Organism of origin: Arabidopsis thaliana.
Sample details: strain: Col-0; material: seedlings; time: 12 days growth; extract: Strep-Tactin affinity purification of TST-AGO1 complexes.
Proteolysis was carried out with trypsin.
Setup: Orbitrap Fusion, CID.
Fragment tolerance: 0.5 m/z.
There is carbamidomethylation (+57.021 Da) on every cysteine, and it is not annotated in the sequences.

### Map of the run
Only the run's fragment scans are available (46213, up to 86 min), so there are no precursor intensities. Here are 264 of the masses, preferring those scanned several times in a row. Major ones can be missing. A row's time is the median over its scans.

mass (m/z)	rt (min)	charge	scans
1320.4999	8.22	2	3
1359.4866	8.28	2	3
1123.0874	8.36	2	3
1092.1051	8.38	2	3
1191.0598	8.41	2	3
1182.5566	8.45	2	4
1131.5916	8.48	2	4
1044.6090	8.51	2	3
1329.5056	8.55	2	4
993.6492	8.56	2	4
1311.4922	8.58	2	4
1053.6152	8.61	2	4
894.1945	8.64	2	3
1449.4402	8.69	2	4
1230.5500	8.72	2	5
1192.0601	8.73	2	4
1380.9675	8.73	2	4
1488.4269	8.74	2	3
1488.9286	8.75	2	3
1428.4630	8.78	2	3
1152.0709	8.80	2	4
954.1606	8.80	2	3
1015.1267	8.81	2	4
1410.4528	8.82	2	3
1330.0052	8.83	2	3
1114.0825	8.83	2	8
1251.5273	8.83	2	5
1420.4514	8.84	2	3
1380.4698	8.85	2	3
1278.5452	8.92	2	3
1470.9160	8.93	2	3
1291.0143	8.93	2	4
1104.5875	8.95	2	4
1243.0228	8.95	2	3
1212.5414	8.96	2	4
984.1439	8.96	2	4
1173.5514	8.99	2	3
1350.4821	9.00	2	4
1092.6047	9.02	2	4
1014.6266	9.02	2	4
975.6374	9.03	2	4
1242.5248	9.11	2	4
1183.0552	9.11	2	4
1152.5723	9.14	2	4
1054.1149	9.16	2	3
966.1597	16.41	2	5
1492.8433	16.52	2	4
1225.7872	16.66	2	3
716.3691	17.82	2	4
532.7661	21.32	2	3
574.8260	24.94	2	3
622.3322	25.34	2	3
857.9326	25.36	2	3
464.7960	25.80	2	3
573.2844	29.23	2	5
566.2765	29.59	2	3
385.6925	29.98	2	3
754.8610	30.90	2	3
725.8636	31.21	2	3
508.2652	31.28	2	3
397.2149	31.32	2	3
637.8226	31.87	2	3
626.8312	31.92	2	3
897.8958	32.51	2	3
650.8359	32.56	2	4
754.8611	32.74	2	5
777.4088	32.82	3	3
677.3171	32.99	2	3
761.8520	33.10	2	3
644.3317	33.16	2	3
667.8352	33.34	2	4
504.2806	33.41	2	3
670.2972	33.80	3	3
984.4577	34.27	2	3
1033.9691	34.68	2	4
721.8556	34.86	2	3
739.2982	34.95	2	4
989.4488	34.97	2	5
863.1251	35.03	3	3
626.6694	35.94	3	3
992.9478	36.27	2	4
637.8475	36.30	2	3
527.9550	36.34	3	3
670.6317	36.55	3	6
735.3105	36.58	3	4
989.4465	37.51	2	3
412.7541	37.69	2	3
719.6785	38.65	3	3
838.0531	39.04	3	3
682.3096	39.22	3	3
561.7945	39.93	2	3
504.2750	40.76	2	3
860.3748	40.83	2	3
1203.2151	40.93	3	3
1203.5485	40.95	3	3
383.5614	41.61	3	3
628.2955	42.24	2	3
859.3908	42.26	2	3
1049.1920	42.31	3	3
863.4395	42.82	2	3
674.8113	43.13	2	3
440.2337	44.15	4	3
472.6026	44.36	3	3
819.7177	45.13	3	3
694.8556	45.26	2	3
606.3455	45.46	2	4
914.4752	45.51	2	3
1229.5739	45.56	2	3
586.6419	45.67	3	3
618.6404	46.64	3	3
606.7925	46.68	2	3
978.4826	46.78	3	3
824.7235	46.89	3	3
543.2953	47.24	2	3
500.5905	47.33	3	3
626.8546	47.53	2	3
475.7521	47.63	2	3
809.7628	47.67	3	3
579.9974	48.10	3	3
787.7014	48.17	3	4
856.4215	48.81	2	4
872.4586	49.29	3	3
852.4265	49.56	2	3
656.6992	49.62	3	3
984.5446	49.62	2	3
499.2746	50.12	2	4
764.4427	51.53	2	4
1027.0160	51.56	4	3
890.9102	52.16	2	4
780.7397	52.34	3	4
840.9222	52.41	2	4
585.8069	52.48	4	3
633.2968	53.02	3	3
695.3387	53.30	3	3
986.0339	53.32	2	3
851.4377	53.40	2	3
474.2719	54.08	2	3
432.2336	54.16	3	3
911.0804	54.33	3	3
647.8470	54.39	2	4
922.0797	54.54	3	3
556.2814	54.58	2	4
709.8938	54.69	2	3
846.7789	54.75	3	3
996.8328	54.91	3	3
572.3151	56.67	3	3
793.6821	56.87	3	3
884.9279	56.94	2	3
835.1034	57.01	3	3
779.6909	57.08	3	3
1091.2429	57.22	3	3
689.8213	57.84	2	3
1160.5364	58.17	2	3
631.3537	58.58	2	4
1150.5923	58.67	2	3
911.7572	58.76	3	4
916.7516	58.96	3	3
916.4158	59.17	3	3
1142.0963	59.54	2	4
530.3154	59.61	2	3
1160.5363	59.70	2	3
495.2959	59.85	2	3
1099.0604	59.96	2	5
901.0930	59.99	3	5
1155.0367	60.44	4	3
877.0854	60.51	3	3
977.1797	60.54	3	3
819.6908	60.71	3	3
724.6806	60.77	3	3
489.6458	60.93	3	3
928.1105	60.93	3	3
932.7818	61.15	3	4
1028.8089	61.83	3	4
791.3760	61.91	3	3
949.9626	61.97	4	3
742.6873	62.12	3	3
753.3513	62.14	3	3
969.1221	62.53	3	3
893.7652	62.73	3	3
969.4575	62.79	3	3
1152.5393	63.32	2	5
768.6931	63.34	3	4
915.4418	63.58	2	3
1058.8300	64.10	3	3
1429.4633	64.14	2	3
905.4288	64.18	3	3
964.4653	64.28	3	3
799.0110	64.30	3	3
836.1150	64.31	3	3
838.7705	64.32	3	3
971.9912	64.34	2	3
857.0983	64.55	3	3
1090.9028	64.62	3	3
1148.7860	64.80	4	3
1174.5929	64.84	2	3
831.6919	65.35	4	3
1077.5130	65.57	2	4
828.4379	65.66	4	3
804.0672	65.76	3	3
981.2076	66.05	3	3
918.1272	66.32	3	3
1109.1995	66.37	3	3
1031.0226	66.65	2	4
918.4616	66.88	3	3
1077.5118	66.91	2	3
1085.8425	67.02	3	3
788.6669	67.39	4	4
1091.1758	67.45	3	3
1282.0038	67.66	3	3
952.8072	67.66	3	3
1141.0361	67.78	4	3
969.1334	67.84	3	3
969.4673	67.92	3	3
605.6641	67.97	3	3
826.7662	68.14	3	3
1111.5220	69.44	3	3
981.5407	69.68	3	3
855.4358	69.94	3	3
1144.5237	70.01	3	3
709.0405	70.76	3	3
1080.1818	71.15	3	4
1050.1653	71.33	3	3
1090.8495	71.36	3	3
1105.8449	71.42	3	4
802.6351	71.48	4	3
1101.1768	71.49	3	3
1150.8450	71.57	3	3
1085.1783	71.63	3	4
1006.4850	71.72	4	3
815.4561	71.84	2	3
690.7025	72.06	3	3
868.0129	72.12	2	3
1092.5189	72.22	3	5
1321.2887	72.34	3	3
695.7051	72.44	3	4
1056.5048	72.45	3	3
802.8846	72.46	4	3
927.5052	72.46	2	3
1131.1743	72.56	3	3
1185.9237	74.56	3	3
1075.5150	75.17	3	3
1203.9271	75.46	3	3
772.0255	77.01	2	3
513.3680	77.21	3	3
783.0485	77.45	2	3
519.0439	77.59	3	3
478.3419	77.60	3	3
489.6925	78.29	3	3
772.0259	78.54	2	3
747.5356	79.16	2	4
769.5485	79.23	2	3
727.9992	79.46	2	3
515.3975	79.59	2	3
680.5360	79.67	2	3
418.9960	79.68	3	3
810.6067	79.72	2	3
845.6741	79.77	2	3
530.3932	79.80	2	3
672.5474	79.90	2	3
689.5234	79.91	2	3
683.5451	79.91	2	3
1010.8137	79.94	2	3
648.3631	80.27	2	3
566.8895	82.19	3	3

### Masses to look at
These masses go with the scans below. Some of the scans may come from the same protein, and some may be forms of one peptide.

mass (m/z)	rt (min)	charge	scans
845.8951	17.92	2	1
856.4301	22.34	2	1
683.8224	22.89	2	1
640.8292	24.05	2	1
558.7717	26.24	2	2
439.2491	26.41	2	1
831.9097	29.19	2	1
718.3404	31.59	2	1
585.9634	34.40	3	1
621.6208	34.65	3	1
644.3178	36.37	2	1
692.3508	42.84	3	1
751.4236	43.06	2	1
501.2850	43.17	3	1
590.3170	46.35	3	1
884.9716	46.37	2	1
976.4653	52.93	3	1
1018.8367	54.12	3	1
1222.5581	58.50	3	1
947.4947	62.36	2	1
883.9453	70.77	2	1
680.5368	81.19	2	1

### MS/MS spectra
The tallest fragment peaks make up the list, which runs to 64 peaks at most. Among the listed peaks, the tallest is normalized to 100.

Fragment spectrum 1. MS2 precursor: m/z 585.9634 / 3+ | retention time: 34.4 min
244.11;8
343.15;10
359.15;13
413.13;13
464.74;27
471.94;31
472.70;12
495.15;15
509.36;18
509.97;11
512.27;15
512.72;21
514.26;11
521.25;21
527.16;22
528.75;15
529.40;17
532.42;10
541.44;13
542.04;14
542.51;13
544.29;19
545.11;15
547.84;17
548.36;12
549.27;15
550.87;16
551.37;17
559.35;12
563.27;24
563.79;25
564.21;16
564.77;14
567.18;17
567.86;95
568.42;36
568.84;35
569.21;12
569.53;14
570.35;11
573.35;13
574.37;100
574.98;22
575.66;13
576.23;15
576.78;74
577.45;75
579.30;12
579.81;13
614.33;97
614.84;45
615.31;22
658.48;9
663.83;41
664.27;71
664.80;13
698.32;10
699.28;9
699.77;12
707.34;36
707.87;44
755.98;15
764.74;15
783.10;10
Call: GGNNSVGELNRGEIPSR
Reliability: 99%
Also possible: none in contention
From: Protein MEI2-like 1 (ML1, Q8W4I9)
Ion assignments: 614.33 [y11++]; 664.27 [y12++]; 707.87 [y13++]; 464.74 [y8++]; 521.25 [y9++]; 764.74 [y14++]; 359.15 [y3+]; 343.15 [b4+]; 658.48 [y6+]

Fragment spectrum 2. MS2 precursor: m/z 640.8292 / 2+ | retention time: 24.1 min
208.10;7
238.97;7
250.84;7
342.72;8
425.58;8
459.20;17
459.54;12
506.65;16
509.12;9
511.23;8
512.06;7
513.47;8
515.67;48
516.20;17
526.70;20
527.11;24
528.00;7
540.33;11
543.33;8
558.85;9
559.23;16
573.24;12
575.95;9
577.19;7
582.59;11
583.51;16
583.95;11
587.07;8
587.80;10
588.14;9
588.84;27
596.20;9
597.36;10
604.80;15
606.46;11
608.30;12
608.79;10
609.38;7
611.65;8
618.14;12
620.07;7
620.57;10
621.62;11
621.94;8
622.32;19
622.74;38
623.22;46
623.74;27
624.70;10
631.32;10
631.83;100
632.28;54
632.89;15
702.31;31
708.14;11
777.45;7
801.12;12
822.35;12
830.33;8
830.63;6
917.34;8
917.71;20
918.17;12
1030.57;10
Call: YSISKENPSQK
Reliability: 99%
Also possible: none in contention
From: Protein MEI2-like 1 (ML1, Q8W4I9)
Ion assignments: 631.83 [precursor-H2O++]; 515.67 [y9++]; 702.31 [y6+]; 459.20 [y4+]; 573.24 [y5+]; 822.35 [b7+]; 1030.57 [y9+]; 917.34 [y8+]; 342.72 [y6-H2O++]; 830.33 [y7+]

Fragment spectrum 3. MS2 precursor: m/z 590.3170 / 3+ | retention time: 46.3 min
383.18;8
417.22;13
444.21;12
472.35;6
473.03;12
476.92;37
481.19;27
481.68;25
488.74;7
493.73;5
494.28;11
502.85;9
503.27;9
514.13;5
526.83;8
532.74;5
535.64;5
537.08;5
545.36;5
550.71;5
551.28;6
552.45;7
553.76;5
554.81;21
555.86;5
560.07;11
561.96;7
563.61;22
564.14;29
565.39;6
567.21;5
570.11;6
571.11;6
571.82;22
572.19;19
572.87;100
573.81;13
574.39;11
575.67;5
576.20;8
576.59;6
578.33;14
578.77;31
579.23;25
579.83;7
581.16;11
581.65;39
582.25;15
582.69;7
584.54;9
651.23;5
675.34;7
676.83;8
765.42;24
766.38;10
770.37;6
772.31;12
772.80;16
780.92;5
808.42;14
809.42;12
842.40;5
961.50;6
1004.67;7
Call: VIHNSIGSPVNSFIER
Reliability: 90%
Also possible: none in contention
From: Protein MEI2-like 1 (ML1, Q8W4I9)
Ion assignments: 564.14 [y4+]; 481.19 [y8++]; 765.42 [y6+]; 808.42 [b8+]; 417.22 [y3+]; 444.21 [b9-H2O++]; 560.07 [b11++]; 766.38 [y6+ isotope]; 502.85 [b10++]; 584.54 [precursor-H2O+++]; 676.83 [b13++]; 1004.67 [b10+]; 551.28 [b5+]; 961.50 [y8+]; 651.23 [y5+]

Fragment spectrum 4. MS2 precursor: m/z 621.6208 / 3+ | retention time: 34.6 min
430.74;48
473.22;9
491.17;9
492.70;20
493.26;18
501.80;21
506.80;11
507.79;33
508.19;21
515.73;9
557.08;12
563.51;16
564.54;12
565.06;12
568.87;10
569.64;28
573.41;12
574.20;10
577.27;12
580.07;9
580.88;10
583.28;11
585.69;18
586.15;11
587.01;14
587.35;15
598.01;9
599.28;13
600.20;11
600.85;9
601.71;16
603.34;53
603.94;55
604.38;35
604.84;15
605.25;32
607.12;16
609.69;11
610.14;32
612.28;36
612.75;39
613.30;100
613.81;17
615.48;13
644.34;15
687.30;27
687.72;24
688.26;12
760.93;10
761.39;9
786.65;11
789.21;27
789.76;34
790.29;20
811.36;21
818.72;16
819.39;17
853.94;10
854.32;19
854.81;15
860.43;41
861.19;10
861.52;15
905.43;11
Call: GVEGFSGGGIGSPM(+15.99)HQSSR
Reliability: 90%
Also possible: none in contention
From: Protein MEI2-like 1 (ML1, Q8W4I9)
Ion assignments: 789.76 [y16++]; 507.79 [y15+++]; 687.30 [y14++]; 587.01 [y11++]; 615.48 [y12++]; 577.27 [b6+]; 853.94 [y17++]; 760.93 [y15++]; 761.39 [y6+]

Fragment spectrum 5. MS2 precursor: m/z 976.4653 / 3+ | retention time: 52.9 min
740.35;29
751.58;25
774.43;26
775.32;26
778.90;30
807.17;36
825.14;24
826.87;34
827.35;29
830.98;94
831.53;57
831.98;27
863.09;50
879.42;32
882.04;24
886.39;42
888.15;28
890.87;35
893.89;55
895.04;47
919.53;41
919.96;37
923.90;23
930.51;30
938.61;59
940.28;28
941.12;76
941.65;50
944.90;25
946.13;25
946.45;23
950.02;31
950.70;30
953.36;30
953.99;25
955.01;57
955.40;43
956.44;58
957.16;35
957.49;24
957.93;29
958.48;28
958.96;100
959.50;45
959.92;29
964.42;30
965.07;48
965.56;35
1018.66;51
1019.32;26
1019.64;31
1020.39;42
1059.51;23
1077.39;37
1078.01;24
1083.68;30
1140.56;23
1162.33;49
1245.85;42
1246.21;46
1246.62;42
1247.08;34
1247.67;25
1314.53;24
Call: CRPILFHTDGPNAGDQEPFPMGSNIR as its M+1 isotope
Reliability: 60%
Also possible: another sequence or form (prob. 40%)
From: Protein MEI2-like 1 (ML1, Q8W4I9), if the peptide is right
Ion assignments: 955.01 [b17++]; 893.89 [y17++]; 1018.66 [y9+]; 1077.39 [b19++]; 890.87 [b16++]; 826.87 [b15++]; 740.35 [b13++]; 774.43 [y7+]; 1140.56 [b9+]

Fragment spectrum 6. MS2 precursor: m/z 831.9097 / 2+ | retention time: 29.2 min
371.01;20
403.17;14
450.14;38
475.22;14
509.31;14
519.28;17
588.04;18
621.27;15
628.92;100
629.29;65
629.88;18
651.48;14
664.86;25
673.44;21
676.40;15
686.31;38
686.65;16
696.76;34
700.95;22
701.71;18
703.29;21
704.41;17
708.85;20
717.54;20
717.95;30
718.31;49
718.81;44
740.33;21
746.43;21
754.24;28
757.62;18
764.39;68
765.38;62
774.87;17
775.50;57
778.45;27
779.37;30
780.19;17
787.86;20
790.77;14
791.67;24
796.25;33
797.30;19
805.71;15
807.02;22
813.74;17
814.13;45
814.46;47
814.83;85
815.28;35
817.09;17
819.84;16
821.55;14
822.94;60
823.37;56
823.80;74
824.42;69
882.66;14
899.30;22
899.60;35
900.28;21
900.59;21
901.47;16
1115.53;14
Call: KYDEIDAAPEERAR
Reliability: 90%
Also possible: none in contention
From: Elongation factor Tu, chloroplastic (TUFA, P17745)
Ion assignments: 628.92 [y11++]; 764.39 [b6+]; 822.94 [precursor-H2O++]; 450.14 [y8++]; 686.31 [y12++]; 899.60 [y8+]; 740.33 [y6-NH3+]; 746.43 [b6-H2O+]; 757.62 [y6+]; 519.28 [b4-NH3+]; 621.27 [a5+]; 1115.53 [b10-NH3+]

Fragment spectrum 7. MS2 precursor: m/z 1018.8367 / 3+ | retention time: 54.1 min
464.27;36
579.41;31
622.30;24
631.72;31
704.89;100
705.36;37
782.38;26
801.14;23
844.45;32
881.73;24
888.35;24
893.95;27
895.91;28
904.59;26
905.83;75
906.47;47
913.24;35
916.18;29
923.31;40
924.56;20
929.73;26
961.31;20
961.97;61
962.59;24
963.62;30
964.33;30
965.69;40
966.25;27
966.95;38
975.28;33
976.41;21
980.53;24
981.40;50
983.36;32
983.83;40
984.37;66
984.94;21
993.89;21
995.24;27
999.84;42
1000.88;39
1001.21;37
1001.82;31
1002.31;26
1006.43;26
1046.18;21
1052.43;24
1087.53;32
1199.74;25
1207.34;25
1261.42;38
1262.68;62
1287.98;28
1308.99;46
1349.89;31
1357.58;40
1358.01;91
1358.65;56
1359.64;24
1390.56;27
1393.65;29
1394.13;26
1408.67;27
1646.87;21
Call: LGVAPSKNDGFSLTSGDFPSLGAEKDTSEK
Reliability: 90%
Also possible: none in contention
From: Protein MODIFIER OF SNC1 1 (MOS1, Q9SB63)
Ion assignments: 704.89 [y13++]; 1358.01 [y26++]; 905.83 [y26+++]; 981.40 [y29+++]; 1308.99 [y25++]; 1261.42 [y12+]; 464.27 [y4+]; 844.45 [y24+++]; 579.41 [y5+]; 964.33 [y9+]; 1393.65 [y27++]; 1390.56 [b28++ or y13-H2O+]; 1408.67 [y13+]; 980.53 [b20-H2O++]; 888.35 [b18-H2O++]; 1646.87 [b17+]; 1046.18 [b21++]

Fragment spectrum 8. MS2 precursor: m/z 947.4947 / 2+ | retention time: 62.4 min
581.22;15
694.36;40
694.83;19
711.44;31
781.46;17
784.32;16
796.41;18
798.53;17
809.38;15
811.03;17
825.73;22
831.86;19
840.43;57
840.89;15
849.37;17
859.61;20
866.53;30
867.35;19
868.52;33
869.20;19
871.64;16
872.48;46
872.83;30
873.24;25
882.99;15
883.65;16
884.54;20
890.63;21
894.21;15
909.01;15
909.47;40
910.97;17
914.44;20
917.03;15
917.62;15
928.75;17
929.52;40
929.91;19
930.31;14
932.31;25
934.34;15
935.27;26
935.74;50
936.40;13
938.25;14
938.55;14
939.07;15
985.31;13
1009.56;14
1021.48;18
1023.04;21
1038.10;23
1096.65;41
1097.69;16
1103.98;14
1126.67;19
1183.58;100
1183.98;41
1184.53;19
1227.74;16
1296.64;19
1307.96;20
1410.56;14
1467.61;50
Call: TLLVGNISSNVEDYELK
Reliability: 99%
Also possible: none in contention
From: Protein MEI2-like 1 (ML1, Q8W4I9)
Ion assignments: 1183.58 [y10+]; 840.43 [y15++]; 1467.61 [y13+]; 1096.65 [y9+]; 694.36 [b7-NH3+]; 868.52 [b9-NH3+]; 711.44 [b7+]; 1296.64 [y11+]; 796.41 [y6+]; 798.53 [b8+]; 781.46 [b8-NH3+]; 1097.69 [y9+ isotope]; 1227.74 [b12+]; 581.22 [b6-NH3+]; 938.55 [precursor-H2O++]; 1410.56 [y12+]; 1009.56 [y8+]

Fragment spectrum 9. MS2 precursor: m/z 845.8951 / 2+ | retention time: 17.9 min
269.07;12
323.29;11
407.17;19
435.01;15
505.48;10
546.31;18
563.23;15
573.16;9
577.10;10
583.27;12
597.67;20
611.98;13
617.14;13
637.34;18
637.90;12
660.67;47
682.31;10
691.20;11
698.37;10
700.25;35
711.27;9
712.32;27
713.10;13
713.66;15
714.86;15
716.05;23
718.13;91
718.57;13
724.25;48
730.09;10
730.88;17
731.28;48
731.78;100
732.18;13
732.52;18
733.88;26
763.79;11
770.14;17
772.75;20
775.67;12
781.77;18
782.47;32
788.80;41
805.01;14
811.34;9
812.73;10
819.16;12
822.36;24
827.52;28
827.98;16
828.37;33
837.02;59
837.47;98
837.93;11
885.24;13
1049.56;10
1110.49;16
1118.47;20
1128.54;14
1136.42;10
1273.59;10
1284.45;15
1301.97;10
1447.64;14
Call: NESSHSQETQRPYK
Reliability: 99%
Also possible: none in contention
From: Protein MODIFIER OF SNC1 1 (MOS1, Q9SB63)
Ion assignments: 837.02 [precursor-H2O++]; 724.25 [y12++]; 788.80 [y13++]; 1118.47 [y9-H2O+]; 407.17 [y3+]; 637.34 [y10++]; 546.31 [y4-NH3+]; 770.14 [b7+]; 1110.49 [b10-H2O+]; 1284.45 [b11+]; 563.23 [y4+]; 1128.54 [b10+]; 1447.64 [y12+]; 691.20 [y5+]; 1136.42 [y9+]; 1049.56 [y8+]; 1273.59 [y10+]

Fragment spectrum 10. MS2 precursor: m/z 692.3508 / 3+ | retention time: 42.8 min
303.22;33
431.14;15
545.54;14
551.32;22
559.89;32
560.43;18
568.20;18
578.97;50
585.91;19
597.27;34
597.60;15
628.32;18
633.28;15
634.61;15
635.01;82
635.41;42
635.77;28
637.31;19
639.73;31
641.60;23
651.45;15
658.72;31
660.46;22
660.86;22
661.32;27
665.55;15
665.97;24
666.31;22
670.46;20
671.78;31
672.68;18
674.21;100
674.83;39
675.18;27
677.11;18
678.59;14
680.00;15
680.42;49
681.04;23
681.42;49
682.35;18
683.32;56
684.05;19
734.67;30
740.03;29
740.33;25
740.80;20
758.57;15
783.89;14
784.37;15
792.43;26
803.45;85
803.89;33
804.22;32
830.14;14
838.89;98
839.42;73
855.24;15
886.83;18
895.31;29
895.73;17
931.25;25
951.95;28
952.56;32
Call: TALIAHFQNSSLMNEDKR
Reliability: 99%
Also possible: none in contention
From: Protein MEI2-like 1 (ML1, Q8W4I9)
Ion assignments: 838.89 [y14++]; 803.45 [y13++]; 597.27 [y10++]; 303.22 [y2+]; 559.89 [y14+++]; 658.72 [y17+++]; 734.67 [y12++]; 951.95 [y16++]; 661.32 [y5+ or y11++]; 792.43 [y6+]; 585.91 [b11++]; 895.73 [y15++]

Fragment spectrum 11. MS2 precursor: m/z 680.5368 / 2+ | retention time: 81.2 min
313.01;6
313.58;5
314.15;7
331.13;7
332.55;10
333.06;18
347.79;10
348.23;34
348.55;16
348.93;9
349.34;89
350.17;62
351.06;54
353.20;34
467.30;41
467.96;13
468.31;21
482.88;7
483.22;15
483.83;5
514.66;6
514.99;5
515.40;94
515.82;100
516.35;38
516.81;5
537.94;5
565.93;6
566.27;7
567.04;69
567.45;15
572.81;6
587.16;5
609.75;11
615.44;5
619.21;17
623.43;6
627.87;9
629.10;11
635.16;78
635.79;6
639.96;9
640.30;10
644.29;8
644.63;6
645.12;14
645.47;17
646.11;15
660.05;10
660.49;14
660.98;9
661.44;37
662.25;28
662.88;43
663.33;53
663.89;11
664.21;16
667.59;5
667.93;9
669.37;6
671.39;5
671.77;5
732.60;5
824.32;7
Call: no confident match

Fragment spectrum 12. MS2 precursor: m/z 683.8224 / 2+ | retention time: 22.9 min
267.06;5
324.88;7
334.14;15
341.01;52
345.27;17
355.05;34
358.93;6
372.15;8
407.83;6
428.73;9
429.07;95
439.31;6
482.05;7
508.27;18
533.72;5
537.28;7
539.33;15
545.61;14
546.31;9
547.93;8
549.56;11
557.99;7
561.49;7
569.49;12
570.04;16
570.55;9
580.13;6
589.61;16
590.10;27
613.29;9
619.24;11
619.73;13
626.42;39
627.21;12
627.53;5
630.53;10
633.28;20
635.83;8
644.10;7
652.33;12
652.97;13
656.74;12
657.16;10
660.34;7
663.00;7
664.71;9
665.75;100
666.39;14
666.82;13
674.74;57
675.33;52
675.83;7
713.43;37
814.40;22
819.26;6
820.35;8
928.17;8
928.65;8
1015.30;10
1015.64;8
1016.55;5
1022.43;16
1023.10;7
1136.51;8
Call: TSYSNTSSGHIGR
Reliability: 99%
Also possible: none in contention
From: Protein MEI2-like 1 (ML1, Q8W4I9)
Ion assignments: 674.74 [precursor-H2O++]; 626.42 [y6+]; 713.43 [y7+]; 590.10 [y11++]; 814.40 [y8+]; 633.28 [y12++]; 508.27 [y10++]; 345.27 [y3+]; 1022.43 [b10+]; 539.33 [y5+]; 334.14 [b3-H2O+]; 1015.64 [y10+]; 439.31 [b4+]; 407.83 [y8++]; 1016.55 [y10+ isotope]

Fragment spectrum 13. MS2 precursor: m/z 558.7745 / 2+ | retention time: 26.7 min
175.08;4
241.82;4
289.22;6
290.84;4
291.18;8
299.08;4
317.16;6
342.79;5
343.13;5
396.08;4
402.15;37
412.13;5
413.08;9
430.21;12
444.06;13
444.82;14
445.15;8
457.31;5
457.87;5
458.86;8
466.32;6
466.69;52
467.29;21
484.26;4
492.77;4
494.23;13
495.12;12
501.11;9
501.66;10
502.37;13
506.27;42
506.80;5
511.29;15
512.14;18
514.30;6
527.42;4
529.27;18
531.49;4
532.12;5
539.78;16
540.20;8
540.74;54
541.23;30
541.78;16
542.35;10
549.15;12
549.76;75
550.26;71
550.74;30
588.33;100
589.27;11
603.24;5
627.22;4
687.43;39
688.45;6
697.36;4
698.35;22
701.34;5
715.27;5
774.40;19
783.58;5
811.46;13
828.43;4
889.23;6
Call: GGNNSVGELNR
Reliability: 99%
Also possible: none in contention
From: Protein MEI2-like 1 (ML1, Q8W4I9)
Ion assignments: 588.33 [y5+]; 549.76 [precursor-H2O++]; 687.43 [y6+]; 402.15 [y3+]; 698.35 [b8-NH3+]; 774.40 [y7+]; 512.14 [b6-NH3+]; 529.27 [b6+]; 511.29 [b6-H2O+]; 444.82 [y8++]; 811.46 [b9-NH3+]; 430.21 [b5+]; 589.27 [y5+ isotope]; 413.08 [b5-NH3+]; 289.22 [y2+]; 688.45 [y6+ isotope]; 514.30 [y4-NH3+]; 412.13 [b5-H2O+]; 343.13 [b4+]; 715.27 [b8+]; 828.43 [b9+]; 175.08 [y1+]; 697.36 [b8-H2O+]

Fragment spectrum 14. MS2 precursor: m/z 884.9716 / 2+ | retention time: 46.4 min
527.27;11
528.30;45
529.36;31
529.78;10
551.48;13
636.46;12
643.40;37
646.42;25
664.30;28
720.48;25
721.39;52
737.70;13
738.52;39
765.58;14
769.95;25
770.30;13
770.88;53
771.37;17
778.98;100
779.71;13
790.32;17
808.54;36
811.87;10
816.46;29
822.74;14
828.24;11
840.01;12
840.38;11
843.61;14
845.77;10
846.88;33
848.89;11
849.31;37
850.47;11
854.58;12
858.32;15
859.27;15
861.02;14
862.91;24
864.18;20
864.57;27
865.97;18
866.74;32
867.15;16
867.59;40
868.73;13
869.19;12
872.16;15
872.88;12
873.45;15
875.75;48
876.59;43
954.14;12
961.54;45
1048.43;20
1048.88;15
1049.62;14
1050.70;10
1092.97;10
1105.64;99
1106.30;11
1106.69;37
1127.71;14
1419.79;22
Same neutral mass as scan 3, in a different charge state and at about the same time. Recurring here: that scan's b8+, y6+ and y8+.
Call: VIHNSIGSPVNSFIER
Reliability: 99%
Also possible: none in contention
From: Protein MEI2-like 1 (ML1, Q8W4I9)
Ion assignments: 778.98 [y14++]; 1105.64 [y10+]; 721.39 [b7+]; 875.75 [precursor-H2O++]; 961.54 [y8+]; 808.54 [b8+]; 664.30 [b6+]; 864.57 [y7+]; 646.42 [b6-H2O+]; 1419.79 [y13+]; 765.58 [y6+]; 636.46 [a6+]

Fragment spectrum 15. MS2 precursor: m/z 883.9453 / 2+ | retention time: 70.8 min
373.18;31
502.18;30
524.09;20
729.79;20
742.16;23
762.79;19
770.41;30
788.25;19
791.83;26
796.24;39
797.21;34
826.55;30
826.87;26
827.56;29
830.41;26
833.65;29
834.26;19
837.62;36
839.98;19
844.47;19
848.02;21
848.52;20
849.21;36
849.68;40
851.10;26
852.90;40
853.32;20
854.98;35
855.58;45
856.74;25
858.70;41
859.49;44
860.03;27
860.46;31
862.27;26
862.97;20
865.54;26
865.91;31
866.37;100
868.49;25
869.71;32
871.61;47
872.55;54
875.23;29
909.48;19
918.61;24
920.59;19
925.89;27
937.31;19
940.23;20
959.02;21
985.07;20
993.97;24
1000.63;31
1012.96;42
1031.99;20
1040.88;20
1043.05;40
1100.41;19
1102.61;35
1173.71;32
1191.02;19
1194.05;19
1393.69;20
Call: CNVGYAFINLIEPEK
Reliability: 90%
Also possible: none in contention
From: Protein MEI2-like 1 (ML1, Q8W4I9)
Ion assignments: 1102.61 [y9+]; 1173.71 [y10+]; 373.18 [y3+]; 502.18 [y4+]; 875.23 [precursor-H2O++]; 1393.69 [y12+]

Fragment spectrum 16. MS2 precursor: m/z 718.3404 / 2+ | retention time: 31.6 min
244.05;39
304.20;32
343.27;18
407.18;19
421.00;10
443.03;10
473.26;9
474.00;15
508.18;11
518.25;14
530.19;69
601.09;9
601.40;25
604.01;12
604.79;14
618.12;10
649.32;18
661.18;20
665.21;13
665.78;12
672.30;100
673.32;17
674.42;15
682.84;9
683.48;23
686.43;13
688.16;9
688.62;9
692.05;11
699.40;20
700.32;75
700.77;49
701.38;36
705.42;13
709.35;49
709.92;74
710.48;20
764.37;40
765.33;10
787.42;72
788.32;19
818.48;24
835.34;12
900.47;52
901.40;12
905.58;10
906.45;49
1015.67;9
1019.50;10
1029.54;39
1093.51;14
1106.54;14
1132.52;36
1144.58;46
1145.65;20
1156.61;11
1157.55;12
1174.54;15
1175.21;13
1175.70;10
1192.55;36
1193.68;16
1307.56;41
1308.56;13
Against scan 6, this peptide measures about 227.14 Da lighter. Shared peaks include that scan's b6+. Moved by the same mass: that scan's y6+ to 530.19 (y4+ here), y8+ to 672.30 (y6+ here).
Call: KYDEIDAAPEER
Reliability: 99%
Also possible: none in contention
From: Elongation factor Tu, chloroplastic (TUFA, P17745)
Ion assignments: 672.30 [y6+]; 787.42 [y7+]; 530.19 [y4+]; 900.47 [y8+]; 906.45 [b8+]; 709.35 [precursor-H2O++]; 1144.58 [y10+]; 1307.56 [y11+]; 764.37 [b6+]; 1029.54 [y9+]; 1132.52 [b10+]; 304.20 [y2+]; 601.40 [y5+]; 818.48 [b7-NH3+]; 1145.65 [y10+ isotope]; 788.32 [y7+ isotope]; 407.18 [b3+]; 649.32 [b5+]; 673.32 [y6+ isotope]; 518.25 [b4-H2O+]; 1308.56 [y11+ isotope]; 901.40 [y8+ isotope]; 835.34 [b7+]; 508.18 [a4+]; 765.33 [b6+ isotope]

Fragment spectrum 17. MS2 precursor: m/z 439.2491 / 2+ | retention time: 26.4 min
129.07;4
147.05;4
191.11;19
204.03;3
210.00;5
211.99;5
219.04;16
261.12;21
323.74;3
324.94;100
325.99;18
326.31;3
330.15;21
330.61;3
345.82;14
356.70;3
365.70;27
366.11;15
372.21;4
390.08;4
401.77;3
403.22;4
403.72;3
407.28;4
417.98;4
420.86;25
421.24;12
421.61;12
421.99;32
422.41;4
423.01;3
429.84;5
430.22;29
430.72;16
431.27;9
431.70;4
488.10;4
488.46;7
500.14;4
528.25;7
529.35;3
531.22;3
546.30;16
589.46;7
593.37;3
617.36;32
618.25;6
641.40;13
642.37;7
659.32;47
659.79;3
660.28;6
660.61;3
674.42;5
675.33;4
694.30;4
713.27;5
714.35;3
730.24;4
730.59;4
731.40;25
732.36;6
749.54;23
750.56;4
Call: FAIREGGK
Reliability: 99%
Also possible: none in contention
From: Elongation factor Tu, chloroplastic (TUFA, P17745)
Ion assignments: 659.32 [y6+]; 617.36 [b5+]; 430.22 [precursor-H2O++]; 365.70 [y7++]; 731.40 [b7+]; 261.12 [y3+]; 330.15 [y6++]; 191.11 [a2+]; 546.30 [y5+]; 219.04 [b2+]; 641.40 [y6-H2O+]; 528.25 [y5-H2O+]; 618.25 [b5+ isotope]; 732.36 [b7+ isotope]; 674.42 [b6+]; 129.07 [y1-H2O+]; 147.05 [y1+]; 372.21 [y4-H2O+]

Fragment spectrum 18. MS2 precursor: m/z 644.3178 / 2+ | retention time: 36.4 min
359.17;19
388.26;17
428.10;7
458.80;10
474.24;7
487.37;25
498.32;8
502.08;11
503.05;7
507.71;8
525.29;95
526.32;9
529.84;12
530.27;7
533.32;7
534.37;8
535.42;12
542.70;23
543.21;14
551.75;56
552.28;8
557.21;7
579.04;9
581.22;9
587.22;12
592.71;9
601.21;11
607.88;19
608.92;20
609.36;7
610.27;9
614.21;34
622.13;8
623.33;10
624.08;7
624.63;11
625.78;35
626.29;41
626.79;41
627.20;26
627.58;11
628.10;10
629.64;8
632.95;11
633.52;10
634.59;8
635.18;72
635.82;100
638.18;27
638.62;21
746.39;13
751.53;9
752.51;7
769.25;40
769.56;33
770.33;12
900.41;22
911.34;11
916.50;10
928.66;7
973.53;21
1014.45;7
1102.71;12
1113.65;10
Call: ANEGFMIHNVR
Reliability: 99%
Also possible: none in contention
From: Protein MEI2-like 1 (ML1, Q8W4I9)
Ion assignments: 525.29 [y4+]; 635.18 [precursor-H2O++]; 551.75 [y9++]; 769.25 [y6+]; 487.37 [y8++]; 900.41 [b8+]; 973.53 [y8+]; 608.92 [y10++]; 388.26 [y3+]; 746.39 [b7-NH3+]; 1102.71 [y9+]; 916.50 [y7+]; 1113.65 [b10+]; 458.80 [y7++]; 526.32 [y4+ isotope]; 1014.45 [b9+]

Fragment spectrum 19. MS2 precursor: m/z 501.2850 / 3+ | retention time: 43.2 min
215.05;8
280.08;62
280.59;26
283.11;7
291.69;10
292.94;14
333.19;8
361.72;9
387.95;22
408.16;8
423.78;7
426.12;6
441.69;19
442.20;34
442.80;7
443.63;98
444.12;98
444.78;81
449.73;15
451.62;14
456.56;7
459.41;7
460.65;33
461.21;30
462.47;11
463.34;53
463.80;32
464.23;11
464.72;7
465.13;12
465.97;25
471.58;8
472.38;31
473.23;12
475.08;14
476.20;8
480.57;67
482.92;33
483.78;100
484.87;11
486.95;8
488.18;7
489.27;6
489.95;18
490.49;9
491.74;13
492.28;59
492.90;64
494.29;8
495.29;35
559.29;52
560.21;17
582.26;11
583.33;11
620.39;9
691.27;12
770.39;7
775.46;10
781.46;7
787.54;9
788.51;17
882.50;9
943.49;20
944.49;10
Call: KLQLVPTYPEGTR
Reliability: 98%
Also possible: none in contention
From: Protein MEI2-like 1 (ML1, Q8W4I9)
Ion assignments: 280.08 [y5++]; 463.34 [b8-H2O++]; 559.29 [y5+]; 495.29 [precursor-H2O+++]; 460.65 [y8++]; 472.38 [b8++]; 943.49 [b8+]; 560.21 [y5+ isotope]; 582.26 [b5+]; 291.69 [b5++]; 944.49 [b8+ isotope]; 361.72 [y6++]; 333.19 [y3+]

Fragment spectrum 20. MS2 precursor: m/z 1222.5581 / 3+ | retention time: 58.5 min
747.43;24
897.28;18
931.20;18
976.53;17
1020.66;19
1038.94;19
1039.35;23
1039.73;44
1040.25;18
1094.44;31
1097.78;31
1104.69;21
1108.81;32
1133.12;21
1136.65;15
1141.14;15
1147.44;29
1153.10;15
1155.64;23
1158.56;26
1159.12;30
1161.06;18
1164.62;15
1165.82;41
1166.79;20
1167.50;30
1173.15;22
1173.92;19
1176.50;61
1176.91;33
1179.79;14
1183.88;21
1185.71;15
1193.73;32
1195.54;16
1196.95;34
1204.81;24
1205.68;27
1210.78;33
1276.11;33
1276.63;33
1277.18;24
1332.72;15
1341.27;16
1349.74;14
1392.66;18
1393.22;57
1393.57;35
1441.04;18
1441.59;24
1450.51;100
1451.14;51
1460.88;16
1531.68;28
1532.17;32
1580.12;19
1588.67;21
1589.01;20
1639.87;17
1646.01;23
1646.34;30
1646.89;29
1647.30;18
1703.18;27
Call: SSSIDNYNSFSISSVSEN(+0.98)REETPNGTDPFLKEN
Reliability: 40%
Also possible: SSSIDNYNSFSISSVSENREETPN(+0.98)GTDPFLKEN (prob. 35%); another sequence or form (prob. 25%)
The site of the modification is ambiguous.
From: Protein MEI2-like 1 (ML1, Q8W4I9), if the peptide is right
Ion assignments (first sequence): 1450.51 [y26++]; 1176.50 [y21++]; 1393.22 [y25++]; 1451.14 [b27-H2O++]; 1039.73 [y18++]; 1276.11 [y23++]; 1532.17 [y27++]; 1193.73 [y32+++]; 1097.78 [y29+++]; 1646.34 [y29++]; 1703.18 [y30++ or b31++]; 747.43 [y6+]; 1589.01 [y28++]; 1020.66 [y9+]; 1332.72 [y12+]; 1349.74 [y24++]

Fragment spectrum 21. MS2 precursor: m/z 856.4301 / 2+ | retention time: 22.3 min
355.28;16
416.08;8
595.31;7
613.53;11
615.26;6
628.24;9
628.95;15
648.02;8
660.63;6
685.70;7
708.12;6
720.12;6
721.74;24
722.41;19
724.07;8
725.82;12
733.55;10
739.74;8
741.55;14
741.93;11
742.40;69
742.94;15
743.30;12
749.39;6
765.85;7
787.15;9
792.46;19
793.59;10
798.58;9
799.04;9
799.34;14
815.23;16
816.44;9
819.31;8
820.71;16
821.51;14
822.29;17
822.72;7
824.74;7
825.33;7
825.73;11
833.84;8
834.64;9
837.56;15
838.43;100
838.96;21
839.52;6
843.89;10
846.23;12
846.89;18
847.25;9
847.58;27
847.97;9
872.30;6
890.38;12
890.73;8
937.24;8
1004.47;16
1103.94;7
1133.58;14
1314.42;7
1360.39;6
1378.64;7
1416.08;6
Against scan 2, this peptide measures about 431.20 Da heavier. Recurring here: that scan's b7+. Shifted by that mass: scan 2's y4+ to 890.38 (y8+ here), y5+ to 1004.47 (y9+ here), y6+ to 1133.58 (y10+ here).
Call: YSISKENPSQKDTSK
Reliability: 90%
Also possible: none in contention
From: Protein MEI2-like 1 (ML1, Q8W4I9)
Ion assignments: 847.58 [precursor-H2O++]; 822.29 [b7+]; 1004.47 [y9+]; 1133.58 [y10+]; 890.38 [y8+]; 765.85 [y14-H2O++]; 872.30 [y8-H2O+]; 708.12 [b6+]

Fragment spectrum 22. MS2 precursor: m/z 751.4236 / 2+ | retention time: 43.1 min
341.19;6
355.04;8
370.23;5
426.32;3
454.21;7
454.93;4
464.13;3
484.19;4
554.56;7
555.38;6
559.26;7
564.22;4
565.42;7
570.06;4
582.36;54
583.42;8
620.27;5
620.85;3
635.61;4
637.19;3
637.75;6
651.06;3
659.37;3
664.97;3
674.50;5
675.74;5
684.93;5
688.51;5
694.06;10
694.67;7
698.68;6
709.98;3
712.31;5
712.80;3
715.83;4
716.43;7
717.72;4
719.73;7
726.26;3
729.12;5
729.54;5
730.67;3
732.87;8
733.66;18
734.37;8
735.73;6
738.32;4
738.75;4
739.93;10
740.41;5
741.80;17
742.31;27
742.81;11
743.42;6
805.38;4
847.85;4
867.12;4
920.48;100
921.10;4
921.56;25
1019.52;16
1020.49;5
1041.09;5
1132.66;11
Call: KLQLVPTYPEGTR
Reliability: 90%
Also possible: none in contention
From: Protein MEI2-like 1 (ML1, Q8W4I9)
Ion assignments: 920.48 [y8+]; 582.36 [b5+]; 742.31 [precursor-H2O++]; 1019.52 [y9+]; 1132.66 [y10+]; 583.42 [b5+ isotope]; 559.26 [y5+]; 565.42 [b5-NH3+]; 1020.49 [y9+ isotope]; 370.23 [b3+]; 805.38 [y7-H2O+]

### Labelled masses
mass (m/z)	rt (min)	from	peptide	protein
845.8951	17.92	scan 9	NESSHSQETQRPYK	MOS1
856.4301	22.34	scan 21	YSISKENPSQKDTSK	ML1
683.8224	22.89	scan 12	TSYSNTSSGHIGR	ML1
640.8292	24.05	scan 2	YSISKENPSQK	ML1
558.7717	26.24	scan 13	GGNNSVGELNR	ML1
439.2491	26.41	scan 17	FAIREGGK	TUFA
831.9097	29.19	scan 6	KYDEIDAAPEERAR	TUFA
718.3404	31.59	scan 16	KYDEIDAAPEER	TUFA
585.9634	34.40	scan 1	GGNNSVGELNRGEIPSR	ML1
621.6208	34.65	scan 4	GVEGFSGGGIGSPM(+15.99)HQSSR	ML1
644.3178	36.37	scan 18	ANEGFMIHNVR	ML1
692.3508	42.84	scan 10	TALIAHFQNSSLMNEDKR	ML1
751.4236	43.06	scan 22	KLQLVPTYPEGTR	ML1
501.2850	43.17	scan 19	KLQLVPTYPEGTR	ML1
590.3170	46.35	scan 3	VIHNSIGSPVNSFIER	ML1
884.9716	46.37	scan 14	VIHNSIGSPVNSFIER	ML1
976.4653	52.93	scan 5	CRPILFHTDGPNAGDQEPFPMGSNIR as its M+1 isotope (uncertain)	ML1, if the peptide is right
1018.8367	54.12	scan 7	LGVAPSKNDGFSLTSGDFPSLGAEKDTSEK	MOS1
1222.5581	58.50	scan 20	SSSIDNYNSFSISSVSEN(+0.98)REETPNGTDPFLKEN (only a guess)	ML1, if the peptide is right
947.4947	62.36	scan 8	TLLVGNISSNVEDYELK	ML1
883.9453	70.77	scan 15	CNVGYAFINLIEPEK	ML1
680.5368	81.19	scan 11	not assigned	-

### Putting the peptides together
- Scans 1, 2, 3, 4, 8, 10, 12, 13, 14, 15, 18, 19, 21 and 22: 12 peptides of Protein MEI2-like 1 (ML1, Q8W4I9). These scans cover residues 201-234, 287-301, 367-379, 396-408, 426-441, 519-548, 785-799 and 832-849 of its 915 residues. Scans 5 and 20 may belong here too.
- Scans 6, 16 and 17: 3 peptides of Elongation factor Tu, chloroplastic (TUFA, P17745). These scans cover residues 113-126 and 457-464 of its 476 residues.
- Scans 7 and 9: 2 peptides of Protein MODIFIER OF SNC1 1 (MOS1, Q9SB63). These scans cover residues 175-204 and 426-439 of its 1412 residues.